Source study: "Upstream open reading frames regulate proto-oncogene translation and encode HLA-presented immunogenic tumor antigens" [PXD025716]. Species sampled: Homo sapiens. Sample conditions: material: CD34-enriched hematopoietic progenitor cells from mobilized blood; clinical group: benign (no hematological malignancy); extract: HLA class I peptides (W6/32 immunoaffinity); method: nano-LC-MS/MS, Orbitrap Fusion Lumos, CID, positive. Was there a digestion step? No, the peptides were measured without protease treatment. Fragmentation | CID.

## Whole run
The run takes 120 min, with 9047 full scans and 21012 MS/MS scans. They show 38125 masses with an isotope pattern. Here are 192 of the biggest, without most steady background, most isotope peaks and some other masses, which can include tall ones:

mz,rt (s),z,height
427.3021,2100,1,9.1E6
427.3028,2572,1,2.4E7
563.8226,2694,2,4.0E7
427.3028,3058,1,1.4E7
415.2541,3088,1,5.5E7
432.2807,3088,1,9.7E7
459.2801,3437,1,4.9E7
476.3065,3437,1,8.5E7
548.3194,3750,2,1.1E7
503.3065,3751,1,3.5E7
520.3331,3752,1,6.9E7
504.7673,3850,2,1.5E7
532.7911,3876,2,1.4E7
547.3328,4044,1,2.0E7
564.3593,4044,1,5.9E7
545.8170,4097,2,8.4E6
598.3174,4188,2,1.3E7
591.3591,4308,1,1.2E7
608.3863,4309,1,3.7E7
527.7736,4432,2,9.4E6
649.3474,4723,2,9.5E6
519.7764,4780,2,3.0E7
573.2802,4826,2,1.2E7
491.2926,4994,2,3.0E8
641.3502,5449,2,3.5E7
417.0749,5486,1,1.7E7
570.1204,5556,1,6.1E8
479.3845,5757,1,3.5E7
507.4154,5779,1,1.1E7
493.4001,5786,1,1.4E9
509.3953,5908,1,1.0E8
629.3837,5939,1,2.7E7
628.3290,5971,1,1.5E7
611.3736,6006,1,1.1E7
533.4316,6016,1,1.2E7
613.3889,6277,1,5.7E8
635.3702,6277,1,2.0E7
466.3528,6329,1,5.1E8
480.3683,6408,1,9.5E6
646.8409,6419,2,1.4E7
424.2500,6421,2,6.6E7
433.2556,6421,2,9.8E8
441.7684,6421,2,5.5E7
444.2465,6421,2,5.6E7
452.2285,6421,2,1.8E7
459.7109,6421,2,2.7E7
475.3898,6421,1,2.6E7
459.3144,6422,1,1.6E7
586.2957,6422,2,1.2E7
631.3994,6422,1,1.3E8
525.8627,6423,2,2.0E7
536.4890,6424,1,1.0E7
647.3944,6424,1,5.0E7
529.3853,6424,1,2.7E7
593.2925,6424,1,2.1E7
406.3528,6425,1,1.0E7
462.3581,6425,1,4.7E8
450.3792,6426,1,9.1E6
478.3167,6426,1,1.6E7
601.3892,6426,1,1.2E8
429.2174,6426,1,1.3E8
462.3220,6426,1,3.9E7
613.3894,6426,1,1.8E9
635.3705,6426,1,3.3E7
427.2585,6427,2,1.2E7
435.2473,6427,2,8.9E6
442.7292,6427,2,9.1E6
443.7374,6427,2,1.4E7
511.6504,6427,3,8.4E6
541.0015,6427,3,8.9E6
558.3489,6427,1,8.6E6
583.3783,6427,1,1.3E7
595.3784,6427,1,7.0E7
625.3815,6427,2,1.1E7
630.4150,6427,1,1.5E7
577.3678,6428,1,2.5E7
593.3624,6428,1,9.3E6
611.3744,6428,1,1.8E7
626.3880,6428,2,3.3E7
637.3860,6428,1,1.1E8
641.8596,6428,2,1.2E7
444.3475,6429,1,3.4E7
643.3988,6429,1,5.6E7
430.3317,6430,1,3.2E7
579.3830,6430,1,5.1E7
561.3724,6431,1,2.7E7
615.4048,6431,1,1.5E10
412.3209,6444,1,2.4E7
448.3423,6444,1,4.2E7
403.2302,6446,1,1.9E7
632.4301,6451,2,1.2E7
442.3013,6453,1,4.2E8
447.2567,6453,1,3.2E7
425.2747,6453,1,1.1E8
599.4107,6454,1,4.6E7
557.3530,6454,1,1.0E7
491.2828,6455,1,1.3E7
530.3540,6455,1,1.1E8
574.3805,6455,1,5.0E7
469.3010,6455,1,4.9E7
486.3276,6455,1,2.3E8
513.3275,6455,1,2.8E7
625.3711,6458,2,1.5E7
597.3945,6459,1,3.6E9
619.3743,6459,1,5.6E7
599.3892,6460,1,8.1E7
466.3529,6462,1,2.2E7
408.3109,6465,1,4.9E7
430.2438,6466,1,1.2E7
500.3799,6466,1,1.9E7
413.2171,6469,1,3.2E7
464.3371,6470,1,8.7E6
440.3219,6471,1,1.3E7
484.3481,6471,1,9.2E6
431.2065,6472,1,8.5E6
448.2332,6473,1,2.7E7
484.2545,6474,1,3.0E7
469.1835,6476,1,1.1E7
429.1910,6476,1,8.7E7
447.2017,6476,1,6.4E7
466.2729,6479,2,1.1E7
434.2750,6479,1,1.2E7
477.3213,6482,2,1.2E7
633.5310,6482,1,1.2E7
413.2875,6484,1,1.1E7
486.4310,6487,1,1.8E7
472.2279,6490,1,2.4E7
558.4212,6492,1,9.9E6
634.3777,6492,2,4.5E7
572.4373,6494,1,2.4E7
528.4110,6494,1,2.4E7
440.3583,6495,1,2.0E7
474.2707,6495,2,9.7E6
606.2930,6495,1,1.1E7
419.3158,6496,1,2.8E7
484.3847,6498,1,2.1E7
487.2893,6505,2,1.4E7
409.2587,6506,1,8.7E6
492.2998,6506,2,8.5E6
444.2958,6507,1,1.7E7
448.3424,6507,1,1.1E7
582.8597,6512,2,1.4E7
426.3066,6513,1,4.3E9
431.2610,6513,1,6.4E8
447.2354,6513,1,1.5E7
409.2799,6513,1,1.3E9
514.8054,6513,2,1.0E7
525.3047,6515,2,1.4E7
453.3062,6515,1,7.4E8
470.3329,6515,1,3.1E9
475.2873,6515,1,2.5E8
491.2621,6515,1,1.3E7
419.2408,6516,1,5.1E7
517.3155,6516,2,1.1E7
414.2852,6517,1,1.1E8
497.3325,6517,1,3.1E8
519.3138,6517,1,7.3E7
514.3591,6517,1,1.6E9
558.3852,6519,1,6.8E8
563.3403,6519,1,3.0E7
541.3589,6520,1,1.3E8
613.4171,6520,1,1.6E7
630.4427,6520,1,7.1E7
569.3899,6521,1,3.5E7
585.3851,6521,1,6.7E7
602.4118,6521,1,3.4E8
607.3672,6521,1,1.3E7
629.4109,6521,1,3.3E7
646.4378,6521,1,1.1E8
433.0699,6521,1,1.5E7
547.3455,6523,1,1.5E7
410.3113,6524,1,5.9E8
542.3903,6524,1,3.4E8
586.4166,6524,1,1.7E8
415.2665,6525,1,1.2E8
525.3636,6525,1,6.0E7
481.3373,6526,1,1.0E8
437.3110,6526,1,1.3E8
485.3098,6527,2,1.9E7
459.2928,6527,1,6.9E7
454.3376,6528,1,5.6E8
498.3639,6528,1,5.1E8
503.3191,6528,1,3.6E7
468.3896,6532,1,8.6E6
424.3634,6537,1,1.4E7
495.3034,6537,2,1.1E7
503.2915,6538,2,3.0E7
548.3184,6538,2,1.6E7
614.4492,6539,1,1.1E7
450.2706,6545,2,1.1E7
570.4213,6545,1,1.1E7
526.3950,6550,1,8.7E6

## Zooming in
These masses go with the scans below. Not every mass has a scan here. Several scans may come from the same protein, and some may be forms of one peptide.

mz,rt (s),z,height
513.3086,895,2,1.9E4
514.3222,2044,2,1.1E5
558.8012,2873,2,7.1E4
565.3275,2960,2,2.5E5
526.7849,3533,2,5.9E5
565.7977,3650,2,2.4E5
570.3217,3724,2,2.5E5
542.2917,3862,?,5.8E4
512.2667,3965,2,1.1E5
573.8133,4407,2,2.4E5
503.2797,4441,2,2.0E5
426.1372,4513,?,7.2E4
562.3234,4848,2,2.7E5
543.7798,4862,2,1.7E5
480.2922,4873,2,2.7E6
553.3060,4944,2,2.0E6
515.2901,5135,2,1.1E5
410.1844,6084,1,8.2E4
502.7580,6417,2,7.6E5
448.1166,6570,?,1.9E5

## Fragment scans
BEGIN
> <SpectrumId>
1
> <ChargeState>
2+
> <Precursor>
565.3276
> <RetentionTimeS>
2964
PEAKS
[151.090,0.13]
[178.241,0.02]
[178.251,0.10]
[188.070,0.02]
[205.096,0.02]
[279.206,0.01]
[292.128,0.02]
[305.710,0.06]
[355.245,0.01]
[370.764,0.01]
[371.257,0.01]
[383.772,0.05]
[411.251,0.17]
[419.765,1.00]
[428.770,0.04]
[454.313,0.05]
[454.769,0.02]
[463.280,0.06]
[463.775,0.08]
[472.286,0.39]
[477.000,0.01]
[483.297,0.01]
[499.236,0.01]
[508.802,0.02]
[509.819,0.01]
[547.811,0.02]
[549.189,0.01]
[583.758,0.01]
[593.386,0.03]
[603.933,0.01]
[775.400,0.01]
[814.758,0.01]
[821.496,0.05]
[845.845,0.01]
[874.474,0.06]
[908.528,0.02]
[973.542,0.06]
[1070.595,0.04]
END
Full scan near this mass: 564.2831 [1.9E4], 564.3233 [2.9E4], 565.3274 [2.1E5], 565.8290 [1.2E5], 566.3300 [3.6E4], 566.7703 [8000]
Annotated peaks:
205.096  y1
292.128  y2
775.400  y6
874.474  y7
973.542  y8
355.245  b3
454.313  b4
305.710  b5(2+)
419.765  b7(2+)
463.280  b8(2+)
593.386  b5-NH3
821.496  b7-NH3
411.251  b7-NH3(2+)
908.528  b8-NH3
454.769  b8-NH3(2+)
Peptide matches:
#1 RVVVRIDSW (99%)
Protein: DIS3-like exonuclease 1 (DIS3L, Q8TF46)

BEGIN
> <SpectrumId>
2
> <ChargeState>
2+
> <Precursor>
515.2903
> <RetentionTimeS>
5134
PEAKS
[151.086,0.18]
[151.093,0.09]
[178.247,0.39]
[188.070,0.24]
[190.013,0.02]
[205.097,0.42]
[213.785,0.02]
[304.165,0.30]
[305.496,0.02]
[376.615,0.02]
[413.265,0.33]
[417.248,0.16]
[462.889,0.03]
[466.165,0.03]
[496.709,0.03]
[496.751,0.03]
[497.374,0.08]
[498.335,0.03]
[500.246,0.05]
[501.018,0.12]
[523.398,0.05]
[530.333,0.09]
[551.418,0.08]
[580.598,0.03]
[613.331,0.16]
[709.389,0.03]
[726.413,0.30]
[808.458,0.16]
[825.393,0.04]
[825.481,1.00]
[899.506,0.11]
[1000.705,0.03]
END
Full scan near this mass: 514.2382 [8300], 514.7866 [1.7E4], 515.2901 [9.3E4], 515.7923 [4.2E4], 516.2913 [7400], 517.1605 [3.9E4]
Annotated peaks:
205.097  y1
304.165  y2
417.248  y3
530.333  y4
500.246  b5
613.331  b6
726.413  b7
825.481  b8
709.389  b7-NH3
808.458  b8-NH3
Peptide matches:
#1 AVSNQLLVW (99%)
Protein: tRNA (34-2'-O)-methyltransferase regulator WDR6 (WDR6, Q9NNW5)

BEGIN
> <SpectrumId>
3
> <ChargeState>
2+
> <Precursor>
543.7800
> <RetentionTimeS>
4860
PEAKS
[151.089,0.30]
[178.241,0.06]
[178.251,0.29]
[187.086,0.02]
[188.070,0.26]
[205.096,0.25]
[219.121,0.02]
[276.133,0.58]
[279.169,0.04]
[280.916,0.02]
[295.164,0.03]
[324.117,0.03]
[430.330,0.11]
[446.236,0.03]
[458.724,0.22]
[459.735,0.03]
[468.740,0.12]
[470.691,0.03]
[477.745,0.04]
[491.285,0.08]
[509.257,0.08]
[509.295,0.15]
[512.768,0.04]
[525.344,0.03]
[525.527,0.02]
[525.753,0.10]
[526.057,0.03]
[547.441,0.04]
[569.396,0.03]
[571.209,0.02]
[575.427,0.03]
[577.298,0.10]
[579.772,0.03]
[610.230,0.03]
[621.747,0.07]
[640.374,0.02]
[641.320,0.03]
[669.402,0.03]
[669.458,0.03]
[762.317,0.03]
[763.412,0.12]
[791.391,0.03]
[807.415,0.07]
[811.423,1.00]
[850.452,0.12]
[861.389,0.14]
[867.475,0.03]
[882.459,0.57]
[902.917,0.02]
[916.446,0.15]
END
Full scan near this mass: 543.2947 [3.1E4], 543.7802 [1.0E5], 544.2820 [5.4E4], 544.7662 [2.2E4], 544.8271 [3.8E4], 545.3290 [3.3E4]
Annotated peaks:
205.096  y1
276.133  y2
446.236  y4
916.446  y7
458.724  y7(2+)
641.320  b5
811.423  b7
882.459  b8
187.086  y1-H2O
Peptide matches:
#1 AVWFHAVAW (95%)
Protein: Frizzled-6 (FZD6, O60353)

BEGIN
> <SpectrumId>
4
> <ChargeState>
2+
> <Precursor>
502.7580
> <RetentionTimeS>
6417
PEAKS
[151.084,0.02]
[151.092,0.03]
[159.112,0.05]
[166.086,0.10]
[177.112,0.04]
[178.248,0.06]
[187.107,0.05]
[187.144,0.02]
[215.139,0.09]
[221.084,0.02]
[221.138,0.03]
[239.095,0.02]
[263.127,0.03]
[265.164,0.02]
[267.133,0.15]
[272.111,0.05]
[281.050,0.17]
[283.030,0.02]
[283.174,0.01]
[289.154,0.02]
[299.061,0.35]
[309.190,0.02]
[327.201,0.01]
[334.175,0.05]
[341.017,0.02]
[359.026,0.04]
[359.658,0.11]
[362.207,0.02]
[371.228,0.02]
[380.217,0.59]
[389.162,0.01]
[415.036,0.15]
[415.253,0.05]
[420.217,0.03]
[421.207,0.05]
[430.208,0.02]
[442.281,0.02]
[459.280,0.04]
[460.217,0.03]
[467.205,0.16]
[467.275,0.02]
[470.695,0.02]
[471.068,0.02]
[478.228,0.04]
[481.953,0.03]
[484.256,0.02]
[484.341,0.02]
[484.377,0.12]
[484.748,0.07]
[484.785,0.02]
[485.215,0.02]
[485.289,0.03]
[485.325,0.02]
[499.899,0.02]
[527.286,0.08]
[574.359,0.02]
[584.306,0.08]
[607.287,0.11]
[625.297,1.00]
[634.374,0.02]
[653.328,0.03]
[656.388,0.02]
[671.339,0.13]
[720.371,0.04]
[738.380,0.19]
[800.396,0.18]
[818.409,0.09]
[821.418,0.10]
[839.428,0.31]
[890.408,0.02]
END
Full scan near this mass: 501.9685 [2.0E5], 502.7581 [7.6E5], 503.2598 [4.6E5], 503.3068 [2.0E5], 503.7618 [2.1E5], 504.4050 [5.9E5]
Annotated peaks:
166.086  y1
267.133  y2
380.217  y3
527.286  y4
584.306  y5
671.339  y6
818.409  y7
187.107  b2
334.175  b3
421.207  b4
478.228  b5
625.297  b6
738.380  b7
839.428  b8
362.207  y3-H2O
653.328  y6-H2O
800.396  y7-H2O
460.217  b5-H2O
607.287  b6-H2O
720.371  b7-H2O
821.418  b8-H2O
159.112  a2
187.144  internal LT-CO
215.139  internal LT
Peptide matches:
#1 SVFSGFLTF (99%)
Protein: Probable phospholipid-transporting ATPase IM (ATP8B4, Q8TF62)

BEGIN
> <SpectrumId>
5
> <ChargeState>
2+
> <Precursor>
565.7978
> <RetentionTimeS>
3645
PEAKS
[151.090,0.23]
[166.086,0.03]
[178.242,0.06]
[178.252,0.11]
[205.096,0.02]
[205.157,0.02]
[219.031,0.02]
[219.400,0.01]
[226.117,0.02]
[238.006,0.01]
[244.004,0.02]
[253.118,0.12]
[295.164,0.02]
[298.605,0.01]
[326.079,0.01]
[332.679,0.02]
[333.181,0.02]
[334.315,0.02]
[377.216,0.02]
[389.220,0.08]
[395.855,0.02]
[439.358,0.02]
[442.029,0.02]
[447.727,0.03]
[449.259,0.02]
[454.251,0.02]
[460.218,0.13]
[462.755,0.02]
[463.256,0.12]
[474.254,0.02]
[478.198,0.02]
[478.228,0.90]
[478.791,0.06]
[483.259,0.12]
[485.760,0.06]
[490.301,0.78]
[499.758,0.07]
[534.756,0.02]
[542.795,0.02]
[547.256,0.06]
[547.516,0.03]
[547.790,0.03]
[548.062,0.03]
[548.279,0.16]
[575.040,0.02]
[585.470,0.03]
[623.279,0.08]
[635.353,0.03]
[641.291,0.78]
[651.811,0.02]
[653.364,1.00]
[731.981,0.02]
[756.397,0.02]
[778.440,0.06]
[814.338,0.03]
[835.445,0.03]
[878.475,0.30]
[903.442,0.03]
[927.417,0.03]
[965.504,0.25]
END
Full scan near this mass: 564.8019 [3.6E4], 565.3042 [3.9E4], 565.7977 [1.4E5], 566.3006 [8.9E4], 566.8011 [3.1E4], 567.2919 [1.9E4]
Annotated peaks:
166.086  y1
253.118  y2
478.228  y4
641.291  y5
377.216  b3
490.301  b4
653.364  b5
878.475  b7
965.504  b8
483.259  b8(2+)
460.218  y4-H2O
623.279  y5-H2O
635.353  b5-H2O
474.254  b8-H2O(2+)
226.117  internal PQ
Peptide matches:
#1 KTFIYPQSF (99%)
Protein: Zinc finger protein 555 (ZNF555, Q8NEP9)

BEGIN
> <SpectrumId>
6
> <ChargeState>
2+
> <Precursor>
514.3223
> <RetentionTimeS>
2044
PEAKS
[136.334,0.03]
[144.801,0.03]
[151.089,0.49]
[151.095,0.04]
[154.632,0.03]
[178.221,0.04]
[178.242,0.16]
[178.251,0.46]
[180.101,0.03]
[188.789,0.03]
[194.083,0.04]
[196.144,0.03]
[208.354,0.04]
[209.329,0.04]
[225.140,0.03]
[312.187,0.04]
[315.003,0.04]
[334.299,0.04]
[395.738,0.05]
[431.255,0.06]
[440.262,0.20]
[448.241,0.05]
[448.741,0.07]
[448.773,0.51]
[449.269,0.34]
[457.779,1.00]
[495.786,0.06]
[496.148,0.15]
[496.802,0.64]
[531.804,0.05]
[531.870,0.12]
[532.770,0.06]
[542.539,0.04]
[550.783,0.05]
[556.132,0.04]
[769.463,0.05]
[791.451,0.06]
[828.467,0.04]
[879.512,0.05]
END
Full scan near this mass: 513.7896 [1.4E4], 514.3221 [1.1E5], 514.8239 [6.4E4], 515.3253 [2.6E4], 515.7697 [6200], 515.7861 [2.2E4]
Annotated peaks: nothing assigned
Peptide matches: unknown

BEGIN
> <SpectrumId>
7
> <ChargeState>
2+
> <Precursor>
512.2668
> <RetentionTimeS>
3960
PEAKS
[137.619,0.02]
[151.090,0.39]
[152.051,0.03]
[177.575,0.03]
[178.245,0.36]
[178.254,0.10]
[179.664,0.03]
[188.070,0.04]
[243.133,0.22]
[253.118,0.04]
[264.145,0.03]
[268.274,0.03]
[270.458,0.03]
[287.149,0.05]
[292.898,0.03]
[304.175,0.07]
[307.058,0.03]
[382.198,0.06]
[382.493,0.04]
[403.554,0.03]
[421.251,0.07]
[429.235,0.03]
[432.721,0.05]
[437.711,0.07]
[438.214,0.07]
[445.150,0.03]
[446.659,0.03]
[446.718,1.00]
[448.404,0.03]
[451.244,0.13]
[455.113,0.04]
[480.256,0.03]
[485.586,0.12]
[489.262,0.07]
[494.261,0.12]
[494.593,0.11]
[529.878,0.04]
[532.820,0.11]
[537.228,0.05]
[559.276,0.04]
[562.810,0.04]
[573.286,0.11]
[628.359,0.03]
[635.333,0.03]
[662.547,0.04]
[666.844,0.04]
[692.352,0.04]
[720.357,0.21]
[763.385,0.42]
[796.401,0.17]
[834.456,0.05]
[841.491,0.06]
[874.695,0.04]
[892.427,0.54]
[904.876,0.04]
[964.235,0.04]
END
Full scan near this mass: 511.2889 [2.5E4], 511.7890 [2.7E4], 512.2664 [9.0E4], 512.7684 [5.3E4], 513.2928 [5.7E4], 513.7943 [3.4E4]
Annotated peaks:
573.286  y6
720.357  y7
304.175  b2
451.244  b3
635.333  b5
692.352  b6
763.385  b7
382.198  b7(2+)
892.427  b8
446.718  b8(2+)
243.133  y2-H2O
287.149  b2-NH3
437.711  b8-H2O(2+)
438.214  b8-H2O(2+) 13C
Peptide matches:
#1 FRFPSGAEL (99%)
Protein: Transmembrane channel-like protein 8 (TMC8, Q8IU68)

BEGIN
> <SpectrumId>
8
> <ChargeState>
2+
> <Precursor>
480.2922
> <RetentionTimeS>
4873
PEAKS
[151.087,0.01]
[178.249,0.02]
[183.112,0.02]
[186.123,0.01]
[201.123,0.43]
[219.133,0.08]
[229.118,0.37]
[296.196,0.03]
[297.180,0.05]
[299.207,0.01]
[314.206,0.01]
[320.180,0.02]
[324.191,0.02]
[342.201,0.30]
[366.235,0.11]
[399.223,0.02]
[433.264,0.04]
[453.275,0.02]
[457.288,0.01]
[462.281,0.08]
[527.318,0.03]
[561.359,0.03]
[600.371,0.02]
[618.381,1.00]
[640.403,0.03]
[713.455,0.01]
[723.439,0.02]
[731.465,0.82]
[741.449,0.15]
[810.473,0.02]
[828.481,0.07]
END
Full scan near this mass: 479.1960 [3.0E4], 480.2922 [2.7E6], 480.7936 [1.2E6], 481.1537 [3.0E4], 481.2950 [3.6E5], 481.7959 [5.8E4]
Annotated peaks:
219.133  y2
320.180  y3
433.264  y4
561.359  y5
618.381  y6
731.465  y7
366.235  y7(2+)
229.118  b2
342.201  b3
399.223  b4
527.318  b5
640.403  b6
741.449  b7
828.481  b8
600.371  y6-H2O
713.455  y7-H2O
324.191  b3-H2O
723.439  b7-H2O
810.473  b8-H2O
201.123  a2
314.206  a3
186.123  internal GK
299.207  internal IGK
Peptide matches:
#1 DLIGKLTSL (99%)
Protein: CDK5 regulatory subunit-associated protein 3 (CDK5RAP3, Q96JB5)

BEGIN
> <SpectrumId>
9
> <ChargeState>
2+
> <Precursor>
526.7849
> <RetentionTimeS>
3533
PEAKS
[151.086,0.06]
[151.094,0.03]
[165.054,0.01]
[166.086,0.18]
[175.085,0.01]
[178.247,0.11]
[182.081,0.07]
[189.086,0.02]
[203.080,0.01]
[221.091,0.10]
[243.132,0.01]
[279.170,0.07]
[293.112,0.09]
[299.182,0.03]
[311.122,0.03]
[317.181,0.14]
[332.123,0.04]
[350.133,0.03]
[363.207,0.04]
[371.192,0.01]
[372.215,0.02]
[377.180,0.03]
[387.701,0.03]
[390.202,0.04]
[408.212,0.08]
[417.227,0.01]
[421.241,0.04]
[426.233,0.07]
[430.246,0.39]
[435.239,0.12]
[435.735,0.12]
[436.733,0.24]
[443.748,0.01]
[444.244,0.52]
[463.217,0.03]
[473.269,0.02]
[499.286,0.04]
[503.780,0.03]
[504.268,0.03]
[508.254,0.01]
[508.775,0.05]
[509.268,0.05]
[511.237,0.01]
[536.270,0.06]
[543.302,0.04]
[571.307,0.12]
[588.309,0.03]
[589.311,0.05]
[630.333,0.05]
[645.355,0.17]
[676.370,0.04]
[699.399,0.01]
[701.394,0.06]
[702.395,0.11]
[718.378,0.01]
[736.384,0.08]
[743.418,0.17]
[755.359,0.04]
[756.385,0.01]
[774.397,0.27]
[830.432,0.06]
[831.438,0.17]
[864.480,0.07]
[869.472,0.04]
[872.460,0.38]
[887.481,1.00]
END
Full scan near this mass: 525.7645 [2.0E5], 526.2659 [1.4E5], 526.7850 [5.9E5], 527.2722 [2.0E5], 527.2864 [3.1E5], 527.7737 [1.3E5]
Annotated peaks:
166.086  y1
279.170  y2
408.212  y3
536.270  y4
736.384  y6
864.480  y7
189.086  b2
317.181  b3
645.355  b6
774.397  b7
387.701  b7(2+)
887.481  b8
444.244  b8(2+)
390.202  y3-H2O
718.378  y6-H2O
499.286  b5-H2O
756.385  b7-H2O
869.472  b8-H2O
435.239  b8-H2O(2+)
435.735  b8-NH3(2+)
243.132  internal EL
371.192  internal LQE
Peptide matches:
#1 STKSLQELF (99%)
Protein: Poly [ADP-ribose] polymerase 1 (PARP1, P09874)
Further peaks fit a co-eluting peptide: RAAPFSLEY [z=2] - y1 182.081, b3 299.182, y2 311.122, y4 511.237, b5 543.302, b6 630.333, b7 743.418, y6 755.359, b8 872.460

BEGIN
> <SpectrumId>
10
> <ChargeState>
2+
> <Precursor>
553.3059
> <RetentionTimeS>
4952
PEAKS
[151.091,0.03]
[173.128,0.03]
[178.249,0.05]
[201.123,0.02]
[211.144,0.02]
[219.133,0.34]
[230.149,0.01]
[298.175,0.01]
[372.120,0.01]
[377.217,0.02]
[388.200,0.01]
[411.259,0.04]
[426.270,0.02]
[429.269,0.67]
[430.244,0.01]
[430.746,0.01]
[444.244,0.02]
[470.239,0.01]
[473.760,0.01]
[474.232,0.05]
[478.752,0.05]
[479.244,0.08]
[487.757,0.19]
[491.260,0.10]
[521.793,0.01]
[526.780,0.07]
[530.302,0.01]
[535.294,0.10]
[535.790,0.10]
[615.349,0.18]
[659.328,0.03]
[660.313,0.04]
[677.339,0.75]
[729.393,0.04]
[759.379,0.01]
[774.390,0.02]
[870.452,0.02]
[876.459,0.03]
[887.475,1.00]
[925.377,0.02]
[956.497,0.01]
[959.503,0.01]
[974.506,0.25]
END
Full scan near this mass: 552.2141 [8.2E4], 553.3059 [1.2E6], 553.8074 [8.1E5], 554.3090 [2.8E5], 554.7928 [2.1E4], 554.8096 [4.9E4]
Annotated peaks:
219.133  y2
429.269  y4
615.349  y5
729.393  y6
876.459  y7
230.149  b2
377.217  b3
491.260  b4
677.339  b5
774.390  b6
887.475  b7
444.244  b7(2+)
974.506  b8
487.757  b8(2+)
201.123  y2-H2O
411.259  y4-H2O
959.503  y8-H2O
474.232  b4-NH3
659.328  b5-H2O
660.313  b5-NH3
870.452  b7-NH3
956.497  b8-H2O
478.752  b8-H2O(2+)
479.244  b8-NH3(2+)
211.144  internal PI
298.175  internal PIS
Peptide matches:
#1 KTFNWPISL (99%)
Protein: Zinc finger protein 555 (ZNF555, Q8NEP9)

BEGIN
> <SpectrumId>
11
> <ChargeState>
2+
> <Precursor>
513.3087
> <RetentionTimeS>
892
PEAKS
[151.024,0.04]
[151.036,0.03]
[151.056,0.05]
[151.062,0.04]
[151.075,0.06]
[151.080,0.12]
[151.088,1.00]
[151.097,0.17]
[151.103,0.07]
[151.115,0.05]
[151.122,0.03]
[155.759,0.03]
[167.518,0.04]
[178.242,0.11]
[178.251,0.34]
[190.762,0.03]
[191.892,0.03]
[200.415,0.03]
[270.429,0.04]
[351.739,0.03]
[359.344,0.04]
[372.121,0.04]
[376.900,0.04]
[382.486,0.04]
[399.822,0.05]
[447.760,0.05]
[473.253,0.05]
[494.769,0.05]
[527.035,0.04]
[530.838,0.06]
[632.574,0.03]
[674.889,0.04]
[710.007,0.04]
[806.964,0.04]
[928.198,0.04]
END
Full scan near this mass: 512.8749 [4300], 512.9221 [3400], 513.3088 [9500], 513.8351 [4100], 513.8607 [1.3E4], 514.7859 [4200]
Annotated peaks: nothing assigned
Peptide matches: none found

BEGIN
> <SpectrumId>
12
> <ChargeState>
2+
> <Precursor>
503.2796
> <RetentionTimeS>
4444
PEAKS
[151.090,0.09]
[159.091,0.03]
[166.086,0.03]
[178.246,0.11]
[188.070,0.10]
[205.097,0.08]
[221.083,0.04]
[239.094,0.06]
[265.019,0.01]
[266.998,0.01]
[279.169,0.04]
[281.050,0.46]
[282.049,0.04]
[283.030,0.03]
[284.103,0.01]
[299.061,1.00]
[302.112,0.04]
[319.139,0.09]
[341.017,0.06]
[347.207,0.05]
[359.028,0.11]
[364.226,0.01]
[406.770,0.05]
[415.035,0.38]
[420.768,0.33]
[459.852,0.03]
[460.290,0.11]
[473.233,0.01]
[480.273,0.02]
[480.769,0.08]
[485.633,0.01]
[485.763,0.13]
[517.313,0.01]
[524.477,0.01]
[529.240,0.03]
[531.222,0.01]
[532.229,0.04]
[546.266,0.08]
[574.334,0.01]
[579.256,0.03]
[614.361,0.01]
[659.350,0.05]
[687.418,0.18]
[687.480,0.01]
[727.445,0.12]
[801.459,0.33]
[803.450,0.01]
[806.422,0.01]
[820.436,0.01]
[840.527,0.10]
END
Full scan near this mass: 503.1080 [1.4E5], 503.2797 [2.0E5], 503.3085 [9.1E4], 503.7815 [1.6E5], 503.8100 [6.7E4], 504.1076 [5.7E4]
Annotated peaks:
205.097  y1
319.139  y2
546.266  y5
659.350  y6
806.422  y7
347.207  b3
460.290  b4
517.313  b5
574.334  b6
687.418  b7
801.459  b8
302.112  y2-NH3
529.240  y5-NH3
159.091  immonium W
Peptide matches:
#1 KAFLGGLNW (99%)
Protein: Chromodomain-helicase-DNA-binding protein 1 (CHD1, O14646)

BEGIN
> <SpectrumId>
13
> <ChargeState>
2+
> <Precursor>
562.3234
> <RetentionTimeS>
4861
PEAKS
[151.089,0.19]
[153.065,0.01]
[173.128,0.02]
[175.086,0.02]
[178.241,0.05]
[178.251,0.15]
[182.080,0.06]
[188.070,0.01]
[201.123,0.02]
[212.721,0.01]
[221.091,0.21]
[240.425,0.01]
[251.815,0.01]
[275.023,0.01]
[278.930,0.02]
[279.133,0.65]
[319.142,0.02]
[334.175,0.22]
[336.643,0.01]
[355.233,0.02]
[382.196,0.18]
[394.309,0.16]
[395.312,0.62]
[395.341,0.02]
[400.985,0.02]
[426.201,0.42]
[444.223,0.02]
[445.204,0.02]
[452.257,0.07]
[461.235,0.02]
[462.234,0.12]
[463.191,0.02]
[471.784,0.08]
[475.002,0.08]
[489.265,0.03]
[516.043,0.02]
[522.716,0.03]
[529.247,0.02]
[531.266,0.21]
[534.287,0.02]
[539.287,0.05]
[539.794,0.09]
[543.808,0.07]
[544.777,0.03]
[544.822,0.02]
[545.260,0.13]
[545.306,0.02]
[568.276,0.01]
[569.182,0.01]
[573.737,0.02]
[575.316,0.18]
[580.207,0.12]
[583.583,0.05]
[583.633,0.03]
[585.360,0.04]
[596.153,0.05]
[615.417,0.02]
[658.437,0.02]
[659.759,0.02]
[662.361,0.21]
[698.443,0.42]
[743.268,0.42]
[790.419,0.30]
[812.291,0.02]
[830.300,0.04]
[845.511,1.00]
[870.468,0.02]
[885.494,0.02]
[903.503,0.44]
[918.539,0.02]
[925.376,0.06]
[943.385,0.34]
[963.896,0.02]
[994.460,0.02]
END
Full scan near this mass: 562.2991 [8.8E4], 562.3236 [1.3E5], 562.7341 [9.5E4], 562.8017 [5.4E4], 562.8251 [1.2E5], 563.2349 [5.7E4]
Annotated peaks:
182.080  y1
279.133  y2
426.201  y3
539.287  y4
585.360  b5
698.443  b6
845.511  b7
471.784  b8(2+)
Peptide matches:
#1 KLTELLFPY (95%)
Protein: Sorting nexin-14 (SNX14, Q9Y5W7)
Further peaks fit a co-eluting peptide: FADDMYSLY [z=2] - y3 382.196, y4 545.260, b5 580.207, b6 743.268, b7 830.300, b8 943.385

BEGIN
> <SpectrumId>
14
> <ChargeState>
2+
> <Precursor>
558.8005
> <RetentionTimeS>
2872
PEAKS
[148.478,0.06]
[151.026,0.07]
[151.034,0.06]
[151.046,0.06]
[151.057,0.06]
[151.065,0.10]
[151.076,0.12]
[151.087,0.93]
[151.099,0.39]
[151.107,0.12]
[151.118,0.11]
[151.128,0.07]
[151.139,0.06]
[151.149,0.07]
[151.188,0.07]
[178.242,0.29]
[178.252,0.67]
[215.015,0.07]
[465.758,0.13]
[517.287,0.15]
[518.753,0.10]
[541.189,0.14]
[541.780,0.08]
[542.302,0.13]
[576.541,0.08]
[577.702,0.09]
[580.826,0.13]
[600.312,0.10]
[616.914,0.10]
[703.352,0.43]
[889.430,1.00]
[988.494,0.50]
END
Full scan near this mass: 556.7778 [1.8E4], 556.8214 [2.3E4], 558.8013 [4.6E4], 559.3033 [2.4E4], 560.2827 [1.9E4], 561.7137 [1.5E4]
Annotated peaks:
517.287  y4
703.352  y6
889.430  y7
988.494  y8
600.312  b5
Peptide matches:
#1 KVWGEVGRW (99%)
Protein: Peroxisomal membrane protein PEX16 (PEX16, Q9Y5Y5)

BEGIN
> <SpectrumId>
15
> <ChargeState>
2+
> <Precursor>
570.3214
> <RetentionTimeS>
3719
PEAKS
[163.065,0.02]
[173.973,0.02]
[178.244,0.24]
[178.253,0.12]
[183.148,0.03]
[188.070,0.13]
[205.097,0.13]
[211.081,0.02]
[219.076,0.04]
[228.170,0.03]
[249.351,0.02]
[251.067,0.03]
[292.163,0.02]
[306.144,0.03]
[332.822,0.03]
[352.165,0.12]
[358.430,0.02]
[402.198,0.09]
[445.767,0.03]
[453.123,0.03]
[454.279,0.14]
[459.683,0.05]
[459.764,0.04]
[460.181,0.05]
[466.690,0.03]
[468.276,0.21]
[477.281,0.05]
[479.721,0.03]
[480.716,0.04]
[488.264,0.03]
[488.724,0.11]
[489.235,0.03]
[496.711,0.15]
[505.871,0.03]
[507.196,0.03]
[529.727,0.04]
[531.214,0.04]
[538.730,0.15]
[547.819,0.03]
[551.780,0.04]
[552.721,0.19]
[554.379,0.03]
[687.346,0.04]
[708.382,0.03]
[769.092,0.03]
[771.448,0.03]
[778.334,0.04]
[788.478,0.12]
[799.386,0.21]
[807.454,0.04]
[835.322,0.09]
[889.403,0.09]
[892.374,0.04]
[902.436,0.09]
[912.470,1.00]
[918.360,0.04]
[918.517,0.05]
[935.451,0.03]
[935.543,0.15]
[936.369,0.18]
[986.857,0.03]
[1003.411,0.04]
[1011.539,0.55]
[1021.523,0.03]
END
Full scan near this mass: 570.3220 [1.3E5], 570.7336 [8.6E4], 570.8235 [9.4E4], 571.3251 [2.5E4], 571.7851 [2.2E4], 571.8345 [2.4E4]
Annotated peaks:
205.097  y1
352.165  y2
799.386  y6
912.470  y7
1011.539  y8
228.170  b2
554.379  b5
788.478  b7
935.543  b8
468.276  b8(2+)
771.448  b7-NH3
918.517  b8-NH3
459.764  b8-NH3(2+)
Peptide matches:
#1 KVLGRSFFW (99%)
Protein: Transmembrane and coiled-coil domain-containing protein 3 (TMCO3, Q6UWJ1)
Further peaks fit a co-eluting peptide: M[+15.9949]TNGFHMTW [z=2] - y2 306.144, y6 778.334, b7 835.322, y7 892.374, b8 936.369

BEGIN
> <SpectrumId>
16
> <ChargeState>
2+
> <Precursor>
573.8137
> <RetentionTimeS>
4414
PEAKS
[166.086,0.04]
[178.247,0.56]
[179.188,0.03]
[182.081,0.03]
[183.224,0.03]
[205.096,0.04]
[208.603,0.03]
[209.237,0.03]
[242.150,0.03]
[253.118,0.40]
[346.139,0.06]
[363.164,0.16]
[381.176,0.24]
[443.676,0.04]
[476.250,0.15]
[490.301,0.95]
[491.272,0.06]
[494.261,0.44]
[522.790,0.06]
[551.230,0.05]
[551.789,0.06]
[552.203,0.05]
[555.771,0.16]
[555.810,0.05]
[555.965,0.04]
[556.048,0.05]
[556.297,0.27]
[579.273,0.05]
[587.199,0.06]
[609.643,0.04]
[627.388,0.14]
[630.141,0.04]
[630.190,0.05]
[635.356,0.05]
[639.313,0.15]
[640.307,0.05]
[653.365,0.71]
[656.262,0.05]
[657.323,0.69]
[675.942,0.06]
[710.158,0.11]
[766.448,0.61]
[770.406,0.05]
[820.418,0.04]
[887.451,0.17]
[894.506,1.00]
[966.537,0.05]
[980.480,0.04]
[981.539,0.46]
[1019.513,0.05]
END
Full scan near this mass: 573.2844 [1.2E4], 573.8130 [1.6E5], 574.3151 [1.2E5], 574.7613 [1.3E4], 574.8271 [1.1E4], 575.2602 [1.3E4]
Annotated peaks:
166.086  y1
253.118  y2
381.176  y3
494.261  y4
657.323  y5
770.406  y6
490.301  b4
653.365  b5
766.448  b6
894.506  b7
981.539  b8
491.272  b8(2+)
363.164  y3-H2O
476.250  y4-H2O
639.313  y5-H2O
635.356  b5-H2O
242.150  internal LQ
Peptide matches:
#1 KTFIYLQSF (99%)
Protein: Zinc finger protein 555 (ZNF555, Q8NEP9)

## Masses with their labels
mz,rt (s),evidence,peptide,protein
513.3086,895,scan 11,unlabelled,-
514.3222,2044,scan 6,unlabelled,-
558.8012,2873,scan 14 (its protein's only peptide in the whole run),KVWGEVGRW,PEX16 (rests on one peptide)
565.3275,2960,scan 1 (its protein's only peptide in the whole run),RVVVRIDSW,DIS3L (rests on one peptide)
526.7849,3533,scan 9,STKSLQELF,PARP1
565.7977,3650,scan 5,KTFIYPQSF,ZNF555
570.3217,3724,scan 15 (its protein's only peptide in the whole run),KVLGRSFFW,TMCO3 (rests on one peptide)
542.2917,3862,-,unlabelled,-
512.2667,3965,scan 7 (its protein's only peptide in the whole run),FRFPSGAEL,TMC8 (rests on one peptide)
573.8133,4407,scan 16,KTFIYLQSF,ZNF555
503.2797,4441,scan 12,KAFLGGLNW,CHD1
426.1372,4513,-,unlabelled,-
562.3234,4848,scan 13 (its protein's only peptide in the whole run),KLTELLFPY,SNX14 (rests on one peptide)
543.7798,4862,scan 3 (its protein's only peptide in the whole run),AVWFHAVAW,FZD6 (rests on one peptide)
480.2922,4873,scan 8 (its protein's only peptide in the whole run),DLIGKLTSL,CDK5RAP3 (rests on one peptide)
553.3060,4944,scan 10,KTFNWPISL,ZNF555
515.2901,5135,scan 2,AVSNQLLVW,WDR6
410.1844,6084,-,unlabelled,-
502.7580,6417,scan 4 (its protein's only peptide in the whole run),SVFSGFLTF,ATP8B4 (rests on one peptide)
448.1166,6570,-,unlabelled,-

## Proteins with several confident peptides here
- Scans 5, 10 and 16: 3 peptides of Zinc finger protein 555 (ZNF555, Q8NEP9). These scans cover residues 347-355, 375-383 and 431-439 of its 628 residues.